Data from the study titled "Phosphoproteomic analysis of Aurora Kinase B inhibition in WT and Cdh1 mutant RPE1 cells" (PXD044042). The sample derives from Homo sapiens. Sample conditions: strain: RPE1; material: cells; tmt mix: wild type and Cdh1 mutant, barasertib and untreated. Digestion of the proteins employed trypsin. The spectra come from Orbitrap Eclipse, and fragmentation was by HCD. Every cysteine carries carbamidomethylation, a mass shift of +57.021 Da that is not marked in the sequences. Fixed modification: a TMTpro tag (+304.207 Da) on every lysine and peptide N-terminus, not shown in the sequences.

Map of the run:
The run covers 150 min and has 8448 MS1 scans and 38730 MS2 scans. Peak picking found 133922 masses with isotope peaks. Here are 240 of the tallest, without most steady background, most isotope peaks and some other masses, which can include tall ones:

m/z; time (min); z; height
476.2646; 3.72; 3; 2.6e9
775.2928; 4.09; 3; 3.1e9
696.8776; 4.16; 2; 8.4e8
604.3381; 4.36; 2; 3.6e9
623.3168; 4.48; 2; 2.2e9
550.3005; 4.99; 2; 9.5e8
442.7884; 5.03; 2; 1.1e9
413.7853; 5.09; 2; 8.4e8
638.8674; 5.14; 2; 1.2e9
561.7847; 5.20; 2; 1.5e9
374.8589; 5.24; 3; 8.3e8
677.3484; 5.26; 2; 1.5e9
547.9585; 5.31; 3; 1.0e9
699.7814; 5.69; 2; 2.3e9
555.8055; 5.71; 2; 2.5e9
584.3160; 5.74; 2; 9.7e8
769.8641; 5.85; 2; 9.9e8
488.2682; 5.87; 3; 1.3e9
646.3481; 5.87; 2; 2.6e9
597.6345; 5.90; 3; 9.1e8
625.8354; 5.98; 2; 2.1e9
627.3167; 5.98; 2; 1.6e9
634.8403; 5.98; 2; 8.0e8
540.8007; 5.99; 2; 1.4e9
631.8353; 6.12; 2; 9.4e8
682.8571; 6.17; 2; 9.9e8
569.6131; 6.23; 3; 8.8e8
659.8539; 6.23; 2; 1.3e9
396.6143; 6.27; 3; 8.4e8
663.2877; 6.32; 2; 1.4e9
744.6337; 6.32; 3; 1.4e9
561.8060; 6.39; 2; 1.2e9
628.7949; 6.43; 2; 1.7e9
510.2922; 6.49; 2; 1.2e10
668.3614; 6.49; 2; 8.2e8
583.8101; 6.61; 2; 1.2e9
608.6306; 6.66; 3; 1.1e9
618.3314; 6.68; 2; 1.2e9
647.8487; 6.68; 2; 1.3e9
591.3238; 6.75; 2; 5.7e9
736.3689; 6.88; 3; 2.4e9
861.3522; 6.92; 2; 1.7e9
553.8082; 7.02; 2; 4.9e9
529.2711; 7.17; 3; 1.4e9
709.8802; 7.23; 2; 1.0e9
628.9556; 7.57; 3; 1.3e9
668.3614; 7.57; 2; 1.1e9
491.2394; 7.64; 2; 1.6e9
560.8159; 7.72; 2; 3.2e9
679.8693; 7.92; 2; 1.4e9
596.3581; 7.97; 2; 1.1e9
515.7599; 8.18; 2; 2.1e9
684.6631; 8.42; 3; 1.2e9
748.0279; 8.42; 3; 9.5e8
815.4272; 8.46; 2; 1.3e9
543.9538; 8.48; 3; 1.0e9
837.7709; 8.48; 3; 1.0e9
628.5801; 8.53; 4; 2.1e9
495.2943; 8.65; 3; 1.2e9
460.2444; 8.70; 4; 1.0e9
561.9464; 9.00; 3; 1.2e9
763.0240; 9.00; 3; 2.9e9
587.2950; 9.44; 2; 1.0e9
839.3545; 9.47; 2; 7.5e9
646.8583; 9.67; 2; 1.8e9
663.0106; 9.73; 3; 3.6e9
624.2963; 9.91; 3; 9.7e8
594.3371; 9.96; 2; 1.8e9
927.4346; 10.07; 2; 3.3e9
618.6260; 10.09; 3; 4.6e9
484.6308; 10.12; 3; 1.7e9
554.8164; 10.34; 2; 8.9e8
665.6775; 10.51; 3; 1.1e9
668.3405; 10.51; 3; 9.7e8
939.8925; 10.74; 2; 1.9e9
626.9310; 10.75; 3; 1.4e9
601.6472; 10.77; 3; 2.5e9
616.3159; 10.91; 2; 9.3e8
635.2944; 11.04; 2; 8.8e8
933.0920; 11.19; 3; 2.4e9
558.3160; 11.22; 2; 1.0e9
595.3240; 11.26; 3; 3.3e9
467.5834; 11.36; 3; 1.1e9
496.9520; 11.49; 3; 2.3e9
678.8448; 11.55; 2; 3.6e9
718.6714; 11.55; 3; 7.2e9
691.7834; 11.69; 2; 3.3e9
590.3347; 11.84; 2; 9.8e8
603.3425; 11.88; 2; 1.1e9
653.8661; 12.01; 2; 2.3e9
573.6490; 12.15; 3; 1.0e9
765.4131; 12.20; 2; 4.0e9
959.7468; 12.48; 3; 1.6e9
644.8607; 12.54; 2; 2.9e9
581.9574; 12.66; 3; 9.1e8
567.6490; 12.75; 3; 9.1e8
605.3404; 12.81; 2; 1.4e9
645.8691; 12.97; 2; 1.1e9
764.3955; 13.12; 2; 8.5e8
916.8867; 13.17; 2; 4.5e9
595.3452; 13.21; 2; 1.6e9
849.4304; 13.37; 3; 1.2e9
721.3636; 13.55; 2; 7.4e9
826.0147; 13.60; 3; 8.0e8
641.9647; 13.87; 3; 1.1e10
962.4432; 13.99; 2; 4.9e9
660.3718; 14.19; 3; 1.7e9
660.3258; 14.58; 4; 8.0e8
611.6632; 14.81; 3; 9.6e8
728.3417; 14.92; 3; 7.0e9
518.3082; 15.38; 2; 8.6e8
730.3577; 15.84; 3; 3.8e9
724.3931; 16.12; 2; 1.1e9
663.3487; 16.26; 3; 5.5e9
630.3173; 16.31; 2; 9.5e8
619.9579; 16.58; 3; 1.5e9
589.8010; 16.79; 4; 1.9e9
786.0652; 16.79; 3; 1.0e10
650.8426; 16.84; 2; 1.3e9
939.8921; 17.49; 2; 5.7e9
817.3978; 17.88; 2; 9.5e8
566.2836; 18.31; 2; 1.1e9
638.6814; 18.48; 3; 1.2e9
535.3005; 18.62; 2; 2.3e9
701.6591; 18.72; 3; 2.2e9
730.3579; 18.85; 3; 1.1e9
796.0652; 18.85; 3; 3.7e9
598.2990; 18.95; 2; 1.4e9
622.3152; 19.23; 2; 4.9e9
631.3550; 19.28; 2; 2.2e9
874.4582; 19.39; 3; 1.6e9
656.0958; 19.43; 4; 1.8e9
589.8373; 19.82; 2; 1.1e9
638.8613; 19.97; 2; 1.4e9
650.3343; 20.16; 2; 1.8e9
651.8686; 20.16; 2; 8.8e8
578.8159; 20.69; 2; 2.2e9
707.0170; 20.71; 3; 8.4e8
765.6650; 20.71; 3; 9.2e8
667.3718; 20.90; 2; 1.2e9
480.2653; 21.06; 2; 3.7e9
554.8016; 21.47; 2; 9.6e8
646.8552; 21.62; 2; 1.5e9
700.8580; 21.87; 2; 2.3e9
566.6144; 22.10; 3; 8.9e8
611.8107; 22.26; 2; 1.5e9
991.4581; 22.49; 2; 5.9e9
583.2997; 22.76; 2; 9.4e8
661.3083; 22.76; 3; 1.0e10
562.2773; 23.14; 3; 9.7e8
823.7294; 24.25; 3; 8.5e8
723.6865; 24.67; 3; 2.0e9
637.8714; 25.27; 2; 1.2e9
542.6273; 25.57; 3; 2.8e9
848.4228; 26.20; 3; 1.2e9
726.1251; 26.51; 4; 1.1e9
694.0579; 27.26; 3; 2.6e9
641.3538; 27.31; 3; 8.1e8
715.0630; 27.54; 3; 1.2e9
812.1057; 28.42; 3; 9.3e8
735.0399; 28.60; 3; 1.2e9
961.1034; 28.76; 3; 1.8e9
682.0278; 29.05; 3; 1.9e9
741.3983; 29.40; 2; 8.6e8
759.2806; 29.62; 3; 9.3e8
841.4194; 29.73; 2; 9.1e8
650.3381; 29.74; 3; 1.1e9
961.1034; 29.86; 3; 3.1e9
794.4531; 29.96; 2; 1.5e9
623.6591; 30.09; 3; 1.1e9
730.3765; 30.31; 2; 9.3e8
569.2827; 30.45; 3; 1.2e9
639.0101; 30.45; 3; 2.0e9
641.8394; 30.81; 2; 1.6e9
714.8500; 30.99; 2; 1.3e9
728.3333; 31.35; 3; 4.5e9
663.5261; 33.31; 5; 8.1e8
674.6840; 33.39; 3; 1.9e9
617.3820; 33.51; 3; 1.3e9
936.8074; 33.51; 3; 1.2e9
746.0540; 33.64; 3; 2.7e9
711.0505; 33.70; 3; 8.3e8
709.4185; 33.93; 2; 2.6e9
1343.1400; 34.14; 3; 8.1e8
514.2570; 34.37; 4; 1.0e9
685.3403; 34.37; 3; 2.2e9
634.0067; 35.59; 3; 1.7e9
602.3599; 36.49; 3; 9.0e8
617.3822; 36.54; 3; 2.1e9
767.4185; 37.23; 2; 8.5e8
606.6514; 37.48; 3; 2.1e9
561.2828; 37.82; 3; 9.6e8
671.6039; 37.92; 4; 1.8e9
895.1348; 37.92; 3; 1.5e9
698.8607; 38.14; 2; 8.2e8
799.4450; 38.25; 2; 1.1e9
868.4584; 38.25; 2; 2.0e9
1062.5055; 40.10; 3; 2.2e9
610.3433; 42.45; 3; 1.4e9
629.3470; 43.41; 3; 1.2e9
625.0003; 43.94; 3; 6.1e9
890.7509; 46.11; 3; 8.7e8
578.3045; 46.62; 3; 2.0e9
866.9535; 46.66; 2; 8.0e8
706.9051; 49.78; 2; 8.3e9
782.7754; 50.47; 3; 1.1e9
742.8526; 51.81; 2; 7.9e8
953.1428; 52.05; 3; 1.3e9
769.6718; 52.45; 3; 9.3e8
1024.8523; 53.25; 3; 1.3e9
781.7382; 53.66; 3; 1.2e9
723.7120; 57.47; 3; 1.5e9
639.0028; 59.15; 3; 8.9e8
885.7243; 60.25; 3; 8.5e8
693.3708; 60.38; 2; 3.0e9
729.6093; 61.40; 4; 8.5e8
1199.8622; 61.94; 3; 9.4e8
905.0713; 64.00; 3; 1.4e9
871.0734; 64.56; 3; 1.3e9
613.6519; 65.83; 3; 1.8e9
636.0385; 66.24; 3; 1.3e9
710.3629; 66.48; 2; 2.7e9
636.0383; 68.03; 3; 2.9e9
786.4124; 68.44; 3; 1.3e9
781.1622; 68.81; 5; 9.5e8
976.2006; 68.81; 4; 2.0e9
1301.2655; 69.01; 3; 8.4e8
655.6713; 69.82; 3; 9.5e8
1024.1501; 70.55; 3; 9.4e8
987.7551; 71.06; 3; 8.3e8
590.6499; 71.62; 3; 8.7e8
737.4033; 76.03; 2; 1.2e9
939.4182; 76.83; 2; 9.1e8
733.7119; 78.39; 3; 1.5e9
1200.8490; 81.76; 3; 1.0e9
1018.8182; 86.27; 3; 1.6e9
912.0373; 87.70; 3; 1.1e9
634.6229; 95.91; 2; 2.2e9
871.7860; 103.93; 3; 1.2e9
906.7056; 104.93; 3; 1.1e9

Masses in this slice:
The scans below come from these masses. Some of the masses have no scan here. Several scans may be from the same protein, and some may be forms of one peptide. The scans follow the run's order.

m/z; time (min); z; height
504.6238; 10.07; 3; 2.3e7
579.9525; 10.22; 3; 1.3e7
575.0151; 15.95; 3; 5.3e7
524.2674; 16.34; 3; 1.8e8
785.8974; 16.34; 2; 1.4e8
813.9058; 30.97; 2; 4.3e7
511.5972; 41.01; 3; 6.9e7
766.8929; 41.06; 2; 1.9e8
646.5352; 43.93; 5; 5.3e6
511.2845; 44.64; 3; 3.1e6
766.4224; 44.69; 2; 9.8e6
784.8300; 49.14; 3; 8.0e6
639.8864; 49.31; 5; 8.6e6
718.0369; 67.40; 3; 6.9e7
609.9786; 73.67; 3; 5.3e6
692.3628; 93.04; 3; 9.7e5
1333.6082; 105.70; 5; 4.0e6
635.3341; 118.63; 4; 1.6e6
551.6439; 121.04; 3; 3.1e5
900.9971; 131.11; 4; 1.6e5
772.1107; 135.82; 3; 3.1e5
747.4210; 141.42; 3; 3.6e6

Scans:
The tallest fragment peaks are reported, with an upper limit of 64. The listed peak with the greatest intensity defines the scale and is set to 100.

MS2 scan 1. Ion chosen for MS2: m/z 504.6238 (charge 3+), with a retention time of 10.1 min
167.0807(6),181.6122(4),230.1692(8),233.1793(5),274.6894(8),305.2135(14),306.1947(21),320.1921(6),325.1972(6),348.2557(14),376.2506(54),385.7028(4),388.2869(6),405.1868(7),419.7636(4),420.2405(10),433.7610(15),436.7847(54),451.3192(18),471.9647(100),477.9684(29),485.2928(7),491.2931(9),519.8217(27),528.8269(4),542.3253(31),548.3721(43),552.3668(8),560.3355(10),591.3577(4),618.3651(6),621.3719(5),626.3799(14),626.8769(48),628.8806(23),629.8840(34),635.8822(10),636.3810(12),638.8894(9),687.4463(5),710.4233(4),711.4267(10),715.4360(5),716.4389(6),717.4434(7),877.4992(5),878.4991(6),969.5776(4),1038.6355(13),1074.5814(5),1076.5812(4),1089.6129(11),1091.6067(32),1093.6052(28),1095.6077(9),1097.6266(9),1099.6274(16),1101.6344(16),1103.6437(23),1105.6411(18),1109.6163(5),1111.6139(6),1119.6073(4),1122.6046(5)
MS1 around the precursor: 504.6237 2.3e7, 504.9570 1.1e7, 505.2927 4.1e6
Peptide: APS(ph)PARPK - 99%
What each peak is: [(274.6894, "y2^2+"), (305.2135, "tag ion"), (325.1972, "int PAR"), (348.2557, "a1"), (376.2506, "b1"), (433.7610, "b6-98^2+"), (436.7847, "y5^2+"), (451.3192, "y1"), (471.9647, "p-98^3+"), (519.8217, "y7-98^2+"), (542.3253, "b3-98"), (548.3721, "y2"), (687.4463, "y3-17"), (1038.6355, "y7-98")]

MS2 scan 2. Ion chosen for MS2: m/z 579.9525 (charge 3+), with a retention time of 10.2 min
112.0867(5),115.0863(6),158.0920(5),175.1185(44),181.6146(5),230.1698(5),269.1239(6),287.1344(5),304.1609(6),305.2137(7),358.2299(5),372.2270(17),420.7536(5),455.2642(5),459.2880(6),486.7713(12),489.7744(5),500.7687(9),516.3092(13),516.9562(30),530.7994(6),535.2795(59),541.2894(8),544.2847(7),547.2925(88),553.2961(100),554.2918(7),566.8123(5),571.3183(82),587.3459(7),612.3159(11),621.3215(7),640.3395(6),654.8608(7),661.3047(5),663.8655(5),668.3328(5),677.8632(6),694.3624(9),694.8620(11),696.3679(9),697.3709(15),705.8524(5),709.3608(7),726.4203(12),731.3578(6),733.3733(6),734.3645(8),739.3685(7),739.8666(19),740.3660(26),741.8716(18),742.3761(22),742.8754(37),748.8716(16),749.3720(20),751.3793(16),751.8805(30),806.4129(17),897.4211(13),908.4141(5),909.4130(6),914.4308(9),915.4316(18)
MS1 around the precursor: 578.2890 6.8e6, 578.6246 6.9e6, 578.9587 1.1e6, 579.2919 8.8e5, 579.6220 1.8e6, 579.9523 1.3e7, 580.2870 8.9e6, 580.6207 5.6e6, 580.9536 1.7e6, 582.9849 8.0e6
Peptide: PGGARPCS(ph)PGLER - 99%
What each peak is: [(112.0867, "immonium R-17"), (158.0920, "y1-17"), (175.1185, "y1"), (287.1344, "y2-17"), (304.1609, "y2"), (305.2137, "tag ion"), (372.2270, "b5^2+"), (420.7536, "b6^2+"), (459.2880, "b2"), (500.7687, "b7^2+"), (516.3092, "b3"), (535.2795, "b8-98^2+"), (547.2925, "p-98^3+"), (554.2918, "y5-17"), (571.3183, "y5"), (587.3459, "b4"), (612.3159, "b10-98^2+"), (640.3395, "y6-98"), (661.3047, "b10^2+"), (726.4203, "b5-17"), (733.3733, "b12-98^2+"), (897.4211, "y8-98")]

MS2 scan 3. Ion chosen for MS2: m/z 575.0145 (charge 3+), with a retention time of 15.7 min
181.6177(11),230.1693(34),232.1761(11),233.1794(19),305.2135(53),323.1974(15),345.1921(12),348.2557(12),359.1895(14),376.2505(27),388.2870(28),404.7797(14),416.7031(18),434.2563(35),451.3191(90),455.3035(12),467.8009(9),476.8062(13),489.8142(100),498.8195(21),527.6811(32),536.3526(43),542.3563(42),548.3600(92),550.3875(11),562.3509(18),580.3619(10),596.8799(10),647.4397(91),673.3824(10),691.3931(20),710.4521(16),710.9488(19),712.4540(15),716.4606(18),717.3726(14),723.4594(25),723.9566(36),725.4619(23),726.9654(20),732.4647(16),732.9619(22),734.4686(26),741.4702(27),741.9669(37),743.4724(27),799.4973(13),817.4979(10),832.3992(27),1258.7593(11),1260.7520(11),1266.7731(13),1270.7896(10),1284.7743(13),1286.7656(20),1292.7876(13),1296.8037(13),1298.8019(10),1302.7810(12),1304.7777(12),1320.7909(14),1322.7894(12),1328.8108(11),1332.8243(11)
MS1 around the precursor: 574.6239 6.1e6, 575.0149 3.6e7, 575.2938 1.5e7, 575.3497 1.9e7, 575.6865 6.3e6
Peptide: AKTS(ph)PVK - 90%; else AKT(ph)SPVK - 5%
The doubt is over which residue is modified.
What each peak is (top candidate): [(305.2135, "tag ion"), (348.2557, "a1"), (376.2505, "b1"), (404.7797, "b2^2+"), (451.3191, "y1"), (455.3035, "b3^2+"), (489.8142, "b4-98^2+"), (542.3563, "p-98^3+"), (550.3875, "y2"), (647.4397, "y3"), (716.4606, "y4-98")]

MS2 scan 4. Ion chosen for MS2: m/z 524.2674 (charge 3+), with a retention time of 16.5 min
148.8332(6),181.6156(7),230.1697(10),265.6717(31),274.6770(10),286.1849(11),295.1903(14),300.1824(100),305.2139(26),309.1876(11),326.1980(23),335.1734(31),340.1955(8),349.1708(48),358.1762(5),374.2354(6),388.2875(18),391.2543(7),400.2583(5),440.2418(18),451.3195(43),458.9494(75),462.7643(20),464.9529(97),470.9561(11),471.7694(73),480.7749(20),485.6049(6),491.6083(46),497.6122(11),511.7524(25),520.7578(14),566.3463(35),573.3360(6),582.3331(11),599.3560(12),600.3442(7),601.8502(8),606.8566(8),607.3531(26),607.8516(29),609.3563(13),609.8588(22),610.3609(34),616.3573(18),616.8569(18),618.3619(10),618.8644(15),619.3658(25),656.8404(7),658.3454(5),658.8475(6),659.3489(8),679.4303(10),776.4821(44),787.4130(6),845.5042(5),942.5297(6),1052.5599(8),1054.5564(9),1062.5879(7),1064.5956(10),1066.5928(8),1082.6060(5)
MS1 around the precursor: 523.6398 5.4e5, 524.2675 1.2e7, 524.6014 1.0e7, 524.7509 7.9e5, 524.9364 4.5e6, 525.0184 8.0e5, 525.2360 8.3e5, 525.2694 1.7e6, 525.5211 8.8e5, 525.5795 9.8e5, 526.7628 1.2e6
Peptide: S(ph)RS(ph)PLDK - 99%
What each peak is: [(265.6717, "b2-98^2+"), (274.6770, "y2-18^2+"), (305.2139, "tag ion"), (349.1708, "b3-98^2+"), (451.3195, "y1"), (491.6083, "p-98^3+"), (511.7524, "b6-98^2+"), (566.3463, "y2"), (679.4303, "y3"), (776.4821, "y4"), (845.5042, "y5-98")]

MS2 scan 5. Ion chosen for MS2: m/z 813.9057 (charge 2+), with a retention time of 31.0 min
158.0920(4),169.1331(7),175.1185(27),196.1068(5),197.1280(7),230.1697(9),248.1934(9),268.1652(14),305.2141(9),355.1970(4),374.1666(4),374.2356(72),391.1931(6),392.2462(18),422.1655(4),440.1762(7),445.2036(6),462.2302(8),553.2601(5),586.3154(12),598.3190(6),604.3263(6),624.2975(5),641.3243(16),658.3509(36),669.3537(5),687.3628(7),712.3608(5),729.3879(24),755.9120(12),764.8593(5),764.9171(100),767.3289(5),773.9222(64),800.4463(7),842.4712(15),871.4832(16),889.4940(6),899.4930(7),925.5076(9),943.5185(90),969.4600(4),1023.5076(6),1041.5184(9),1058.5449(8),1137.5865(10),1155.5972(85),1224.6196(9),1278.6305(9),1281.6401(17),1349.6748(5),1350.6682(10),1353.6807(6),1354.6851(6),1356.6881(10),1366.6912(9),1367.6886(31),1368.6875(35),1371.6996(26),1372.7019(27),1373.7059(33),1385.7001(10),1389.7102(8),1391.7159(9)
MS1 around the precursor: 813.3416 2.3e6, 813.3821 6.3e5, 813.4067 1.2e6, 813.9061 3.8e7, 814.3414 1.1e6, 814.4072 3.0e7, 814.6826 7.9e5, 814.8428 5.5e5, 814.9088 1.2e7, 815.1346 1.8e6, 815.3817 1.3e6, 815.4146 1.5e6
Peptide: S(ph)PDTLAPVASER - 99%
What each peak is: [(158.0920, "y1-17"), (169.1331, "int PV-28"), (175.1185, "y1"), (197.1280, "int PV"), (268.1652, "int APV"), (305.2141, "tag ion"), (355.1970, "int PVAS"), (374.1666, "y3-17"), (391.1931, "y3"), (445.2036, "y4-17"), (462.2302, "y4"), (586.3154, "b3-98"), (641.3243, "y6-17"), (658.3509, "y6"), (687.3628, "b4-98"), (712.3608, "y7-17"), (729.3879, "y7"), (764.9171, "p-98^2+"), (767.3289, "b4-18"), (800.4463, "b5-98"), (842.4712, "y8"), (871.4832, "b6-98"), (925.5076, "y9-18"), (943.5185, "y9"), (969.4600, "b6"), (1041.5184, "y10-17"), (1058.5449, "y10"), (1137.5865, "y11-18"), (1155.5972, "y11")]

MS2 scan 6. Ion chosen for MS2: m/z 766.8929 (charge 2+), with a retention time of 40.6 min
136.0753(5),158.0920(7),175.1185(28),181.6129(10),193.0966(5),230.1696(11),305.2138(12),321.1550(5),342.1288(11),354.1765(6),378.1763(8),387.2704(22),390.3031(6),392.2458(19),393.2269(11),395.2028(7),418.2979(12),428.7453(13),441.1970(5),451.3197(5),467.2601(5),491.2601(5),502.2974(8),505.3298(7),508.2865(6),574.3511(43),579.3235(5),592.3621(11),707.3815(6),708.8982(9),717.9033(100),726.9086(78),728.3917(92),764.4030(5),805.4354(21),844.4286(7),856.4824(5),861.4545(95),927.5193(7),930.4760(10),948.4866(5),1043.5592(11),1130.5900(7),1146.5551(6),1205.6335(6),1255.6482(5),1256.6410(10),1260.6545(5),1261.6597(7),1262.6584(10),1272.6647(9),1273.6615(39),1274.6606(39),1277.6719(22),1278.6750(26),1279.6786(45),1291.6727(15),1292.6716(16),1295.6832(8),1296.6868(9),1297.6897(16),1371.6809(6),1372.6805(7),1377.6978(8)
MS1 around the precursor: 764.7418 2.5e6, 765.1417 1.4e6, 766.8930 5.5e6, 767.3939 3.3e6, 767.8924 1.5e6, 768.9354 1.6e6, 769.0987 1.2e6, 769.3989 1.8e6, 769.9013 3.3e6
Peptide: SLS(ph)PGGAALGYR - 99%
What each peak is: [(136.0753, "immonium Y"), (158.0920, "y1-17"), (175.1185, "y1"), (305.2138, "tag ion"), (321.1550, "y2-17"), (354.1765, "int PGGAA"), (378.1763, "y3-17"), (392.2458, "b1"), (395.2028, "y3"), (467.2601, "int PGGAAL"), (491.2601, "y4-17"), (505.3298, "b2"), (508.2865, "y4"), (574.3511, "b3-98"), (579.3235, "y5"), (707.3815, "y7"), (717.9033, "p-98^2+"), (764.4030, "y8"), (844.4286, "y9-17"), (856.4824, "b7-98"), (861.4545, "y9"), (927.5193, "b8-98"), (930.4760, "y10-98"), (1043.5592, "y11-98")]

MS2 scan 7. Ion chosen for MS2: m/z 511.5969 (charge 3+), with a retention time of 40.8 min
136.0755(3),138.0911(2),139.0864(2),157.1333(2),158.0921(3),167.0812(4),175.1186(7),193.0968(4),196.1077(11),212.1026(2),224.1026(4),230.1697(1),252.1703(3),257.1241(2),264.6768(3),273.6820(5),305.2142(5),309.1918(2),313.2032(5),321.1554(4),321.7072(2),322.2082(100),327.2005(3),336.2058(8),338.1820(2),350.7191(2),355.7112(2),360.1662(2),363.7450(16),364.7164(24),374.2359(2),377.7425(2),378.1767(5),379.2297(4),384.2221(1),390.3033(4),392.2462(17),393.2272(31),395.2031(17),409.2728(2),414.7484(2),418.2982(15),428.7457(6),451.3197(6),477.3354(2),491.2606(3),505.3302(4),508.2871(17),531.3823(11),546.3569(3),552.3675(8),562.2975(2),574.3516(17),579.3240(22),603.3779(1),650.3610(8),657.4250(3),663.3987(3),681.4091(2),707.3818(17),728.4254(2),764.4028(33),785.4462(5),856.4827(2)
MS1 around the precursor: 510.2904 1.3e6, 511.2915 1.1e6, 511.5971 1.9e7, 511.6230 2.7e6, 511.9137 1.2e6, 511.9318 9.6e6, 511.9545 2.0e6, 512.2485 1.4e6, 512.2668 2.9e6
Same neutral mass as scan 6, at another charge and at about the same time. Recurring here: scan 6's b1, b2, y1, y3, y4, y5, y7 and y8.
Peptide: SLS(ph)PGGAALGYR - 99%
What each peak is: [(136.0755, "immonium Y"), (158.0921, "y1-17"), (175.1186, "y1"), (212.1026, "int PGG"), (257.1241, "int GGAA"), (305.2142, "tag ion"), (321.1554, "y2-17"), (338.1820, "y2"), (378.1767, "y3-17"), (392.2462, "b1"), (395.2031, "y3"), (477.3354, "a2"), (491.2606, "y4-17"), (505.3302, "b2"), (508.2871, "y4"), (562.2975, "y5-17"), (574.3516, "b3-98"), (579.3240, "y5"), (650.3610, "y6"), (707.3818, "y7"), (728.4254, "b5-98"), (764.4028, "y8"), (785.4462, "b6-98"), (856.4827, "b7-98")]

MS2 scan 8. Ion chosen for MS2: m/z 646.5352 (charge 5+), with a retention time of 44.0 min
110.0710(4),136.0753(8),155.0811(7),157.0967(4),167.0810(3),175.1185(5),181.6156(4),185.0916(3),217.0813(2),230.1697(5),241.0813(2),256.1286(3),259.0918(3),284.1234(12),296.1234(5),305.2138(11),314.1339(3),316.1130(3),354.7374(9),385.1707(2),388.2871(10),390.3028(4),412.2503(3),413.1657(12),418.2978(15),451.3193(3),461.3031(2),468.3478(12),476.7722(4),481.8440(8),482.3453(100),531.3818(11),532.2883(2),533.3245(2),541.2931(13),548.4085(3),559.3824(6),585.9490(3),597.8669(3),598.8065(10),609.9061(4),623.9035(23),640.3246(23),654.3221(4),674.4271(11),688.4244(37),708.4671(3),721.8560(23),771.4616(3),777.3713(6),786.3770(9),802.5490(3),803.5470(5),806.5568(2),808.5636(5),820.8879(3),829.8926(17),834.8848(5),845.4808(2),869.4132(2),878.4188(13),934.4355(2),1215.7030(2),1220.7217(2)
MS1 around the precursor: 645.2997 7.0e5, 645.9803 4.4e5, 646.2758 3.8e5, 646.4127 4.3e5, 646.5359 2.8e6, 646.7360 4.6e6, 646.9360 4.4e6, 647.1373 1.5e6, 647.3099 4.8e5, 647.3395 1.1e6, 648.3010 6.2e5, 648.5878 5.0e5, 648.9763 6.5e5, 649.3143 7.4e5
Peptide: no confident match

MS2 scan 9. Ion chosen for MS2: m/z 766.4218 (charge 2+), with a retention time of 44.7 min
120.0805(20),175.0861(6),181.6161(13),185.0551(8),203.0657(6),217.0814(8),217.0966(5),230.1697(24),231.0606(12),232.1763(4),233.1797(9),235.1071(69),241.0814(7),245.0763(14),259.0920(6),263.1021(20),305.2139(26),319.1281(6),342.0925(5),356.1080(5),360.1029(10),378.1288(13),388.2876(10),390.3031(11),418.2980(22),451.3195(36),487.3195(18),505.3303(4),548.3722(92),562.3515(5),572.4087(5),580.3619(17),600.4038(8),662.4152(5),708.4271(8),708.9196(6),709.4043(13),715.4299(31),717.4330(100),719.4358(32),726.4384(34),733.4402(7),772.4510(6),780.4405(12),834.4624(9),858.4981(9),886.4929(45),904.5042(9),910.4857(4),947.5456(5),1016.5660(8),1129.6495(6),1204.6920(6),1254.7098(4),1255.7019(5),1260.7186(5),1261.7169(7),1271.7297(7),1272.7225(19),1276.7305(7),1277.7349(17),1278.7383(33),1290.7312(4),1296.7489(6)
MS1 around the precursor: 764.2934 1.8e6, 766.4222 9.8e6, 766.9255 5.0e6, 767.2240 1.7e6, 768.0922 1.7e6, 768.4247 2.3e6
Peptide: LS(ph)LDGNPK - 99%
What each peak is: [(305.2139, "tag ion"), (390.3031, "a1"), (418.2980, "b1"), (451.3195, "y1"), (487.3195, "b2-98"), (548.3722, "y2"), (600.4038, "b3-98"), (662.4152, "y3"), (715.4299, "b4-98"), (717.4330, "p-98^2+"), (719.4358, "y4"), (772.4510, "b5-98"), (834.4624, "y5"), (886.4929, "b6-98"), (947.5456, "y6"), (1016.5660, "y7-98")]

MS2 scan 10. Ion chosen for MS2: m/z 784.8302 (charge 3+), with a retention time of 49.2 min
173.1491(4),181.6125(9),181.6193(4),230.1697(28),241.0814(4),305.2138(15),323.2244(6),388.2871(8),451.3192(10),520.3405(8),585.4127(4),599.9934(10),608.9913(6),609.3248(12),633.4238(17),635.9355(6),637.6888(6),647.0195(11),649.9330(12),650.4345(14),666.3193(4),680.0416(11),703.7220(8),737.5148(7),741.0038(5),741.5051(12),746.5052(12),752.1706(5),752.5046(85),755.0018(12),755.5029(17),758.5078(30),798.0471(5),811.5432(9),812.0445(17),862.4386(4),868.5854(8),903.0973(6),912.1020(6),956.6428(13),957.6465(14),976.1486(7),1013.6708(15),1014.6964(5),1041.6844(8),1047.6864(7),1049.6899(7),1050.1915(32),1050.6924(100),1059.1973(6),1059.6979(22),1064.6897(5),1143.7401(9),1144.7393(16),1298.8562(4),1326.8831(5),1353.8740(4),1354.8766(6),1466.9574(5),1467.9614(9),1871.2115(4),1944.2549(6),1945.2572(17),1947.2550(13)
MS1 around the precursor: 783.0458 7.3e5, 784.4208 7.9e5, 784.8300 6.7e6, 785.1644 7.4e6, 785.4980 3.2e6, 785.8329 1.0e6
Peptide: KKEPLIIS(ph)K - 60%; else KKEPLILS(ph)K - 30%
The I/L forms fit the peaks equally well.
What each peak is (top candidate): [(305.2138, "tag ion"), (451.3192, "y1"), (520.3405, "y2-98"), (585.4127, "b2^2+"), (633.4238, "y3-98"), (649.9330, "b3^2+"), (650.4345, "b3^2+ iso1"), (737.5148, "b1"), (746.5052, "y4-98"), (752.1706, "p-98^3+"), (755.0018, "b5^2+"), (755.5029, "b5^2+ iso1"), (811.5432, "b6^2+"), (812.0445, "b6^2+ iso1"), (956.6428, "y6-98"), (957.6465, "y6-98 iso1"), (1298.8562, "b3")]

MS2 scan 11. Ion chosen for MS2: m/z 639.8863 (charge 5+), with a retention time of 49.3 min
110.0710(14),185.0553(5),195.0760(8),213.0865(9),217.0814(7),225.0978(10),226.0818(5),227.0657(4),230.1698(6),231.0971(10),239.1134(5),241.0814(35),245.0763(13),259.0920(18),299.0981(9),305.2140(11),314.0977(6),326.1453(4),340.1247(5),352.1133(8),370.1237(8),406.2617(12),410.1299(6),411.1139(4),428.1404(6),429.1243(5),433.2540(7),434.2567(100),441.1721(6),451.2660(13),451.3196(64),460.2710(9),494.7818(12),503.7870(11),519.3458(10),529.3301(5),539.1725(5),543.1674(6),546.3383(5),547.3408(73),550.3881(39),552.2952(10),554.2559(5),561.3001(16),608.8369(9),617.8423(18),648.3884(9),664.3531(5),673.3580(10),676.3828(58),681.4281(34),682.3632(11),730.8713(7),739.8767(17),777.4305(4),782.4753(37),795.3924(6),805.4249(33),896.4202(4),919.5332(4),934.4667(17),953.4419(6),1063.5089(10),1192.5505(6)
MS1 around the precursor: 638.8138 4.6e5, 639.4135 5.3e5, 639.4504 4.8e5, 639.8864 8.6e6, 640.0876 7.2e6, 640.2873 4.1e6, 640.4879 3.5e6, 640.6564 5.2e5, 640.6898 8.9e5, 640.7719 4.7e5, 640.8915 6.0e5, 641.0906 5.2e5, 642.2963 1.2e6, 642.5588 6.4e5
Peptide: ELEEEEENS(ph)DEDELDSHTMVK - 75%; else ELEEEEENSDEDELDS(ph)HTMVK - 20%
The doubt is over which residue is modified.
What each peak is (top candidate): [(110.0710, "immonium H"), (217.0814, "int DE-28"), (225.0978, "int SH"), (227.0657, "int DE-18"), (231.0971, "int EE-28"), (239.1134, "int HT"), (241.0814, "int EE-18"), (245.0763, "int DE"), (259.0920, "int EE"), (305.2140, "tag ion"), (326.1453, "int SHT"), (340.1247, "int DSH"), (406.2617, "a1"), (434.2567, "b1"), (441.1721, "int DSHT"), (451.2660, "y5-18^2+"), (451.3196, "y1"), (460.2710, "y5^2+"), (494.7818, "y6-18^2+"), (503.7870, "y6^2+"), (519.3458, "a2"), (529.3301, "b2-18"), (547.3408, "b2"), (550.3881, "y2"), (552.2952, "y7-18^2+"), (561.3001, "y7^2+"), (608.8369, "y8-18^2+"), (617.8423, "y8^2+"), (648.3884, "a3"), (673.3580, "y9-18^2+"), (676.3828, "b3"), (681.4281, "y3"), (682.3632, "y9^2+"), (730.8713, "y10-18^2+"), (739.8767, "y10^2+"), (777.4305, "a4"), (782.4753, "y4"), (795.3924, "y11-18^2+"), (805.4249, "b4"), (896.4202, "y13-98^2+"), (919.5332, "y5"), (934.4667, "b5"), (953.4419, "y14-98^2+"), (1063.5089, "b6"), (1192.5505, "b7")]

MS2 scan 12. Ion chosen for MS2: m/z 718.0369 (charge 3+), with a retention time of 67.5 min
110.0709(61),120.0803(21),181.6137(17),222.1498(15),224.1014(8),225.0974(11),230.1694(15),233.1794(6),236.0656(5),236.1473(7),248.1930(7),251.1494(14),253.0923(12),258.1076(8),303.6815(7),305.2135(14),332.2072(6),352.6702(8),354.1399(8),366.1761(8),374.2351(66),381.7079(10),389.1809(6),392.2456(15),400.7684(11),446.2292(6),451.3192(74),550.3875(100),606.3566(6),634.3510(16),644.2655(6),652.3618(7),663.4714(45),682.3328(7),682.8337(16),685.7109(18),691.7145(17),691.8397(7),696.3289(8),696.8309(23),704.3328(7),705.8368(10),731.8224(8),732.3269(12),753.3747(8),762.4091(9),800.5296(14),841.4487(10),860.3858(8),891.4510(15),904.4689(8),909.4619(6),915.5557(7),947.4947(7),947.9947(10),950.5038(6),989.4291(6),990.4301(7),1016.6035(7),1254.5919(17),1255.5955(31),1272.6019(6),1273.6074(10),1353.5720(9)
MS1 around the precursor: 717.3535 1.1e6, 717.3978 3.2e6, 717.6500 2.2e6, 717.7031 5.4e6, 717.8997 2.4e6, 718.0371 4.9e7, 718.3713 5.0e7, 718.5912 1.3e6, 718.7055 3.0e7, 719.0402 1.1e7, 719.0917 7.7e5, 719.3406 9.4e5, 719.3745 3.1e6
Peptide: S(ph)PYQEFTDHLVK - 99%
What each peak is: [(110.0709, "immonium H"), (120.0803, "immonium F"), (225.0974, "int DH-28"), (251.1494, "int HL"), (253.0923, "int DH"), (258.1076, "int QE"), (305.2135, "tag ion"), (354.1399, "int TDH"), (366.1761, "int DHL"), (389.1809, "int PYQ"), (400.7684, "y4^2+"), (451.3192, "y1"), (550.3875, "y2"), (634.3510, "b3-98"), (663.4714, "y3"), (696.3289, "b9-98^2+"), (704.3328, "a3"), (732.3269, "b3"), (762.4091, "b4-98"), (800.5296, "y4"), (860.3858, "b4"), (891.4510, "b5-98"), (915.5557, "y5"), (989.4291, "b5"), (1016.6035, "y6"), (1254.5919, "b8-98")]

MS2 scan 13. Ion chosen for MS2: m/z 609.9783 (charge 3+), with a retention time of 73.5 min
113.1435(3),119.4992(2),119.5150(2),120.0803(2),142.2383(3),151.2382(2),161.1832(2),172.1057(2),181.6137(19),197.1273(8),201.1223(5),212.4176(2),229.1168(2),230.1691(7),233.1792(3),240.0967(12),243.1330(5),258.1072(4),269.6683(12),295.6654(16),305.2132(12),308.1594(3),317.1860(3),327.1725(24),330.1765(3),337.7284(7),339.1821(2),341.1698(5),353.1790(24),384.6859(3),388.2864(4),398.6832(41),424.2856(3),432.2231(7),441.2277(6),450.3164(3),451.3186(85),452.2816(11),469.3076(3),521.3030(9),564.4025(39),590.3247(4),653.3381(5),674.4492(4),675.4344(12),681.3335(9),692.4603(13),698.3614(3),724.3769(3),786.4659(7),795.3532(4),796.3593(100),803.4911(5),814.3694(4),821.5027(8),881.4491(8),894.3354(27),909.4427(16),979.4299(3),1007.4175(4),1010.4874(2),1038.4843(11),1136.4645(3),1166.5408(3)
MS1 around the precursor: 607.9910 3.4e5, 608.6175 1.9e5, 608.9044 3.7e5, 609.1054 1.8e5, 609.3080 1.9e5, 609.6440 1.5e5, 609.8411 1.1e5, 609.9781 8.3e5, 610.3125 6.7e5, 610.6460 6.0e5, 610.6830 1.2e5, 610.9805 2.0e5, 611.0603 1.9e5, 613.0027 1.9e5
Peptide: FS(ph)CDIEQLK - 99%
What each peak is: [(120.0803, "immonium F"), (201.1223, "int DI-28"), (229.1168, "int DI"), (240.0967, "int EQ-18"), (243.1330, "int IE"), (258.1072, "int EQ"), (305.2132, "tag ion"), (424.2856, "a1"), (451.3186, "y1"), (452.2816, "b1"), (521.3030, "b2-98"), (564.4025, "y2"), (674.4492, "y3-18"), (675.4344, "y3-17"), (681.3335, "b3-98"), (692.4603, "y3"), (796.3593, "b4-98"), (803.4911, "y4-18"), (821.5027, "y4"), (894.3354, "b4"), (909.4427, "b5-98"), (979.4299, "a5"), (1007.4175, "b5"), (1038.4843, "b6-98"), (1136.4645, "b6"), (1166.5408, "b7-98")]

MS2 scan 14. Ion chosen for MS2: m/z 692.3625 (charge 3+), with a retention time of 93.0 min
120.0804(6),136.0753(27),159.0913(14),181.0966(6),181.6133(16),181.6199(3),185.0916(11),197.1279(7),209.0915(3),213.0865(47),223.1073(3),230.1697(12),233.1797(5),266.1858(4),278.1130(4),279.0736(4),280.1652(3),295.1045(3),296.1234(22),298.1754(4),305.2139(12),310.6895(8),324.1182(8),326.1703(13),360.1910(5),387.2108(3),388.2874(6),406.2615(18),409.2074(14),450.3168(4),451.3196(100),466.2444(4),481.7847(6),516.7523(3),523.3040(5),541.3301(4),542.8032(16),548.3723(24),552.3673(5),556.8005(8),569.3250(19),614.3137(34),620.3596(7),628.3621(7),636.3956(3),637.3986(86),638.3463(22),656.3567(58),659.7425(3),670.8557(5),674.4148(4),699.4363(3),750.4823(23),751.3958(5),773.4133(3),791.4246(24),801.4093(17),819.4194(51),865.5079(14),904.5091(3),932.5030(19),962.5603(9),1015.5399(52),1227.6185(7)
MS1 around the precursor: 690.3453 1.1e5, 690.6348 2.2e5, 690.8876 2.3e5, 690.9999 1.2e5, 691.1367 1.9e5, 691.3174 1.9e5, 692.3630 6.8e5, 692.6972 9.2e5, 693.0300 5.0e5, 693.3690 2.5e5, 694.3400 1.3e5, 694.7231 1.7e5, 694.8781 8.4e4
Peptide: TYSYLT(ph)PDLWK - 99%
What each peak is: [(136.0753, "immonium Y"), (159.0913, "immonium W"), (185.0916, "int PD-28"), (213.0865, "int PD"), (279.0736, "int T(ph)P"), (295.1045, "int LT(ph)"), (305.2139, "tag ion"), (310.6895, "y2-17^2+"), (326.1703, "int PDL"), (406.2615, "b1"), (451.3196, "y1"), (481.7847, "y5^2+"), (523.3040, "y6-98^2+"), (541.3301, "a2"), (569.3250, "b2"), (628.3621, "a3"), (637.3986, "y2"), (638.3463, "b3-18"), (656.3567, "b3"), (750.4823, "y3"), (791.4246, "a4"), (801.4093, "b4-18"), (819.4194, "b4"), (865.5079, "y4"), (904.5091, "a5"), (932.5030, "b5"), (962.5603, "y5"), (1015.5399, "b6-98"), (1227.6185, "b8-98")]

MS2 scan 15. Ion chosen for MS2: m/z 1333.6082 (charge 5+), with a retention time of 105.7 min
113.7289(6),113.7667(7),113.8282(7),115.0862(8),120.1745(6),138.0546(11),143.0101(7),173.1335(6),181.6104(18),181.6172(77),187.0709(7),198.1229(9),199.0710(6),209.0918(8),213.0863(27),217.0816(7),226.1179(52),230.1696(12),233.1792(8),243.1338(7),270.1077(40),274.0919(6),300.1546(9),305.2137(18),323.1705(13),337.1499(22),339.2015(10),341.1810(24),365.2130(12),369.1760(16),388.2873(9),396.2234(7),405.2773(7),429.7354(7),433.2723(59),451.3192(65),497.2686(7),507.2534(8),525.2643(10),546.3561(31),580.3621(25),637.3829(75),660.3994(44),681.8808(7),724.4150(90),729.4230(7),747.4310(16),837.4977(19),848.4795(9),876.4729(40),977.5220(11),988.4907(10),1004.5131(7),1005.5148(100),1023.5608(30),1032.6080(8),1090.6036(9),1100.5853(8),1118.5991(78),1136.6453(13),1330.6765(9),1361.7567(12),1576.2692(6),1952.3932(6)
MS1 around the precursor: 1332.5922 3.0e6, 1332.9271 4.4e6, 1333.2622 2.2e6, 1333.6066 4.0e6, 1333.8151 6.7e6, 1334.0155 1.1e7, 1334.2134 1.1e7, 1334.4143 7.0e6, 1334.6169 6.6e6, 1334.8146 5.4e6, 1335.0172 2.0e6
Peptide: no reliable match

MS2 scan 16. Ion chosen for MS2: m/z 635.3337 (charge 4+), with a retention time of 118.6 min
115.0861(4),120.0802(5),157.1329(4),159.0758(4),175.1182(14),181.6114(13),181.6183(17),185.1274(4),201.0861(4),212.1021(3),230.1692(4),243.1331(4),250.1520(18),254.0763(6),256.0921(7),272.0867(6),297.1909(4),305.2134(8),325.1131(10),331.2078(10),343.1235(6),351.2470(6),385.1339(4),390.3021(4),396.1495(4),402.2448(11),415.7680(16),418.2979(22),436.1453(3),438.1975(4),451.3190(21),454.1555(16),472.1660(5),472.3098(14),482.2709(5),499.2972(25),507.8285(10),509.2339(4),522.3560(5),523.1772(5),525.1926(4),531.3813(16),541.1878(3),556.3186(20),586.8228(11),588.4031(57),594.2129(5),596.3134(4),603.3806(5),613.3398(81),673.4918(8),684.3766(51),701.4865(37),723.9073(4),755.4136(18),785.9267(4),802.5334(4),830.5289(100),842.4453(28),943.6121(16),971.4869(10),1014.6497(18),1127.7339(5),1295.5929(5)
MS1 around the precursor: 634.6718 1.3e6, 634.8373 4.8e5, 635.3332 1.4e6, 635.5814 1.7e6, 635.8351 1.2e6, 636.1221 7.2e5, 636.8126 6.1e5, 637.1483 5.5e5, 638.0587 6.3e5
Peptide: LLGLELALSS(ph)DAESAAGGPAGVR - 55%; else LLGLELALS(ph)SDAESAAGGPAGVR - 45%
The doubt is over which residue is modified.
What each peak is (top candidate): [(157.1329, "int LA-28"), (159.0758, "int SA"), (175.1182, "y1"), (185.1274, "int LA"), (201.0861, "int AE"), (212.1021, "int GGP"), (243.1331, "int LE"), (250.1520, "y5^2+"), (305.2134, "tag ion"), (331.2078, "y3"), (390.3021, "a1"), (402.2448, "y4"), (418.2979, "b1"), (482.2709, "y5-17"), (499.2972, "y5"), (531.3813, "b2"), (556.3186, "y6"), (588.4031, "b3"), (596.3134, "y7-17"), (613.3398, "y7"), (673.4918, "a4"), (684.3766, "y8"), (701.4865, "b4"), (755.4136, "y9"), (802.5334, "a5"), (830.5289, "b5"), (842.4453, "y10"), (943.6121, "b6"), (971.4869, "y11"), (1014.6497, "b7"), (1127.7339, "b8")]

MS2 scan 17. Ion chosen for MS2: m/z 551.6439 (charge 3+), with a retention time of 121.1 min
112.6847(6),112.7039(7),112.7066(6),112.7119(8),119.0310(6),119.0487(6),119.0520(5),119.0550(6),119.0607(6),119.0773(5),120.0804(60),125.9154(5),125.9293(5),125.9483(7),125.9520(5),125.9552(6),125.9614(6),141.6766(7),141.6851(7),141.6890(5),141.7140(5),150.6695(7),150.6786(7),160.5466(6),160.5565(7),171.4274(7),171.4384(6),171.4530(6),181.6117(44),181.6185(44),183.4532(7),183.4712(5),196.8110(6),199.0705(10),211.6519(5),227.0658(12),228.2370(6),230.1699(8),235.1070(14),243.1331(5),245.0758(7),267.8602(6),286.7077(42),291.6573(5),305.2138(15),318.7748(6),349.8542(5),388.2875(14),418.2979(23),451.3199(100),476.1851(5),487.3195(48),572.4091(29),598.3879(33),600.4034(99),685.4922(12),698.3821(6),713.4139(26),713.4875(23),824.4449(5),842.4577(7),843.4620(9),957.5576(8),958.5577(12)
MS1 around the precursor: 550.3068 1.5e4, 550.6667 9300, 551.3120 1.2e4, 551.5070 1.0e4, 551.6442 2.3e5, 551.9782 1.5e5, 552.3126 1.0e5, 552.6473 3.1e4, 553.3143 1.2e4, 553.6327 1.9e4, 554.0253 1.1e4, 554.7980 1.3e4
Peptide: LS(ph)LLEDFK - 99%
What each peak is: [(120.0804, "immonium F"), (227.0658, "int ED-18"), (243.1331, "int LE"), (245.0758, "int ED"), (305.2138, "tag ion"), (418.2979, "b1"), (451.3199, "y1"), (487.3195, "b2-98"), (598.3879, "y2"), (600.4034, "b3-98"), (698.3821, "b3"), (713.4139, "y3"), (713.4875, "b4-98"), (824.4449, "y4-18"), (842.4577, "y4"), (957.5576, "b6-98")]

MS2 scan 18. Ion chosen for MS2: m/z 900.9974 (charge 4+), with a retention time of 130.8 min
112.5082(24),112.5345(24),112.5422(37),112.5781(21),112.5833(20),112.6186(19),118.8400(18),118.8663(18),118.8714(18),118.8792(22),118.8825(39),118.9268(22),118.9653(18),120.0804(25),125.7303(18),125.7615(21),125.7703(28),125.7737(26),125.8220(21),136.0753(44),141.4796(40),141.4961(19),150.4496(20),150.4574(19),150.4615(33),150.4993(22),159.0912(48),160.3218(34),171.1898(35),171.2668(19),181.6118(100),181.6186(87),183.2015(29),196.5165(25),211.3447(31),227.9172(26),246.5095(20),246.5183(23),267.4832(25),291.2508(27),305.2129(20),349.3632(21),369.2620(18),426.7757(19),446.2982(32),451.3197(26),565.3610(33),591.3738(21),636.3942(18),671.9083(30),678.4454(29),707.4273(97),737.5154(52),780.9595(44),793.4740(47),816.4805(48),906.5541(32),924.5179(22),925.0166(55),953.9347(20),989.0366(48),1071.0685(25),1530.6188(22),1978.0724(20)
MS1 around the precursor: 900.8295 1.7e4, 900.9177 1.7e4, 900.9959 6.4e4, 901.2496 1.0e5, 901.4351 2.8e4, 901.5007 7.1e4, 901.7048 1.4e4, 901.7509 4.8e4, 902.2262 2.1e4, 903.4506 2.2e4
Peptide: KPGPPWAAFATDEYQWLQIDLNK - 99%
What each peak is: [(120.0804, "immonium F"), (136.0753, "immonium Y"), (159.0912, "immonium W"), (305.2129, "tag ion"), (369.2620, "b1^2+"), (446.2982, "b3^2+"), (451.3197, "y1"), (565.3610, "y2"), (636.3942, "b6^2+"), (671.9083, "b7^2+"), (678.4454, "y3"), (707.4273, "b8^2+"), (737.5154, "b1"), (780.9595, "b9^2+"), (793.4740, "y4"), (816.4805, "b10^2+"), (906.5541, "y5"), (924.5179, "b12^2+"), (989.0366, "b13^2+")]

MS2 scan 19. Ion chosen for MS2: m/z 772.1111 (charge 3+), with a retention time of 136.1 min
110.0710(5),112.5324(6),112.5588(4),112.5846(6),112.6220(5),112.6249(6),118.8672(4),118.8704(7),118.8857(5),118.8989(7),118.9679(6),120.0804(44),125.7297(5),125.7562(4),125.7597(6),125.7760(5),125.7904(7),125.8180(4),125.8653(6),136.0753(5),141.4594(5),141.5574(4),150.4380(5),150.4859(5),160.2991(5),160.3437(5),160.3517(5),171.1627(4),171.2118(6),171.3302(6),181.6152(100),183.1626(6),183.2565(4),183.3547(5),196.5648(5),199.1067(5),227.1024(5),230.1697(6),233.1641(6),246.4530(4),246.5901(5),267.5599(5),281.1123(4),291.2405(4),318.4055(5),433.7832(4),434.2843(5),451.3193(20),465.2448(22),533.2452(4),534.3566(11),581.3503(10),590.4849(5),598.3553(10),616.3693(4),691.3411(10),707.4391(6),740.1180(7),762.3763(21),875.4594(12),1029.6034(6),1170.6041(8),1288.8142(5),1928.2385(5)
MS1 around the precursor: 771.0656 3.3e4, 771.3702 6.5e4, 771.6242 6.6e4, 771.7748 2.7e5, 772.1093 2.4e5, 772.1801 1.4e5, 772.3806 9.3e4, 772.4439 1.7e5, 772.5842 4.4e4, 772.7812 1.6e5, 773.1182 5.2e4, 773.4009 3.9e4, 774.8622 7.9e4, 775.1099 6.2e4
Peptide: no reliable match

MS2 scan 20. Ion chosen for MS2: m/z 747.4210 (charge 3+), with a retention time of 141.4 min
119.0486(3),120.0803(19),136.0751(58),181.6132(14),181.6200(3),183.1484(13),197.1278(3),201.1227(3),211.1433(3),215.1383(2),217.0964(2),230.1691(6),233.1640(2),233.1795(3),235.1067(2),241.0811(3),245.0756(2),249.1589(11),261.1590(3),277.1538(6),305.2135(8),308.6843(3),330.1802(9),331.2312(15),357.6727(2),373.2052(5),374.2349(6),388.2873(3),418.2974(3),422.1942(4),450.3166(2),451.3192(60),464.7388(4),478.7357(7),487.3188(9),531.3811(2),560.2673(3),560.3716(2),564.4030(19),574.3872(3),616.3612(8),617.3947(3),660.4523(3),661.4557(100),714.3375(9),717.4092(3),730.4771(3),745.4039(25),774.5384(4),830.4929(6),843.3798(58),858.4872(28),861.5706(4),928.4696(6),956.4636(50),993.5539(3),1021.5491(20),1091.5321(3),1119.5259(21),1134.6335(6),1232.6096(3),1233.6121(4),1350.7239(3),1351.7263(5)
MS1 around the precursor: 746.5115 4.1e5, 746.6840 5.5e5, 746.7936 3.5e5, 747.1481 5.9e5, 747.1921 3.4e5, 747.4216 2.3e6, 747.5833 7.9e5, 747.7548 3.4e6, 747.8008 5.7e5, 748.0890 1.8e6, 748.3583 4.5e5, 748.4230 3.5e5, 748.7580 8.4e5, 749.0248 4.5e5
Peptide: S(ph)LEEIYLFSLPIK - 99%
What each peak is: [(120.0803, "immonium F"), (136.0751, "immonium Y"), (183.1484, "int LP-28"), (201.1227, "int SL"), (211.1433, "int LP"), (217.0964, "int FS-18"), (233.1640, "int LF-28"), (235.1067, "int FS"), (249.1589, "int IY-28"), (261.1590, "int LF"), (277.1538, "int IY"), (305.2135, "tag ion"), (331.2312, "y3^2+"), (451.3192, "y1"), (487.3188, "b2-98"), (564.4030, "y2"), (616.3612, "b3-98"), (661.4557, "y3"), (714.3375, "b3"), (745.4039, "b4-98"), (774.5384, "y4"), (843.3798, "b4"), (858.4872, "b5-98"), (861.5706, "y5"), (928.4696, "a5"), (956.4636, "b5"), (1021.5491, "b6-98"), (1091.5321, "a6"), (1119.5259, "b6"), (1134.6335, "b7-98"), (1232.6096, "b7"), (1233.6121, "b7 iso1")]

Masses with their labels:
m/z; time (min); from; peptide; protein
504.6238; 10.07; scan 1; APS(ph)PARPK; MTCL2
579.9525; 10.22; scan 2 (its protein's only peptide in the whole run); PGGARPCS(ph)PGLER; ITPKA (rests on one peptide)
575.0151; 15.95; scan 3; AKTS(ph)PVK (site uncertain); SPATS2L
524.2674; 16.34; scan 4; S(ph)RS(ph)PLDK; RBM15
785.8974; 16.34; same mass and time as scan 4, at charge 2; S(ph)RS(ph)PLDK; RBM15
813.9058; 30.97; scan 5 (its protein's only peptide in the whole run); S(ph)PDTLAPVASER; CTIF (rests on one peptide)
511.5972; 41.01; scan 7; SLS(ph)PGGAALGYR; RBM15
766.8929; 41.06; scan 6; SLS(ph)PGGAALGYR; RBM15
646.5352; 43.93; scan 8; unassigned; -
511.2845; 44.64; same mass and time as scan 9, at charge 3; LS(ph)LDGNPK; SPATS2L
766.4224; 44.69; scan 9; LS(ph)LDGNPK; SPATS2L
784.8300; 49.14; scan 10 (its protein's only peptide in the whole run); KKEPLIIS(ph)K (I or L uncertain); CDH6 (or a close relative) (rests on one peptide)
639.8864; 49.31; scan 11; ELEEEEENS(ph)DEDELDSHTMVK (site uncertain); STK3
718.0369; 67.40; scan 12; S(ph)PYQEFTDHLVK; RPS2
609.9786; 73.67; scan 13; FS(ph)CDIEQLK; SPATS2L
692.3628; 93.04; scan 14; TYSYLT(ph)PDLWK; RPS2
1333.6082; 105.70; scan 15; unassigned; -
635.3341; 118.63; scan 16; LLGLELALSS(ph)DAESAAGGPAGVR (site uncertain); MTCL2
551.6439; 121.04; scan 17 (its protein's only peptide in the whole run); LS(ph)LLEDFK; CEP128 (rests on one peptide)
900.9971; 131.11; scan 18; KPGPPWAAFATDEYQWLQIDLNK; DCBLD2
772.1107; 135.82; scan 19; unassigned; -
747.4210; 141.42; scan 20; S(ph)LEEIYLFSLPIK; RPS2

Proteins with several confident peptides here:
- Scans 1 and 16: 2 peptides of Microtubule cross-linking factor 2 (MTCL2, O94964). These scans cover residues 33-40 and 133-155 of its 1661 residues.
- Scans 3, 9 and 13: 3 peptides of SPATS2-like protein (SPATS2L, Q9NUQ6). These scans cover residues 158-165, 192-198 and 337-345 of its 558 residues.
- Scans 4, 6 and 7: 2 peptides of RNA-binding protein 15 (RBM15, Q96T37). These scans cover residues 257-263 and 292-303 of its 977 residues.
- Scans 12, 14 and 20: 3 peptides of Small ribosomal subunit protein uS5 (RPS2, P15880). These scans cover residues 77-89, 247-257 and 264-275 of its 293 residues.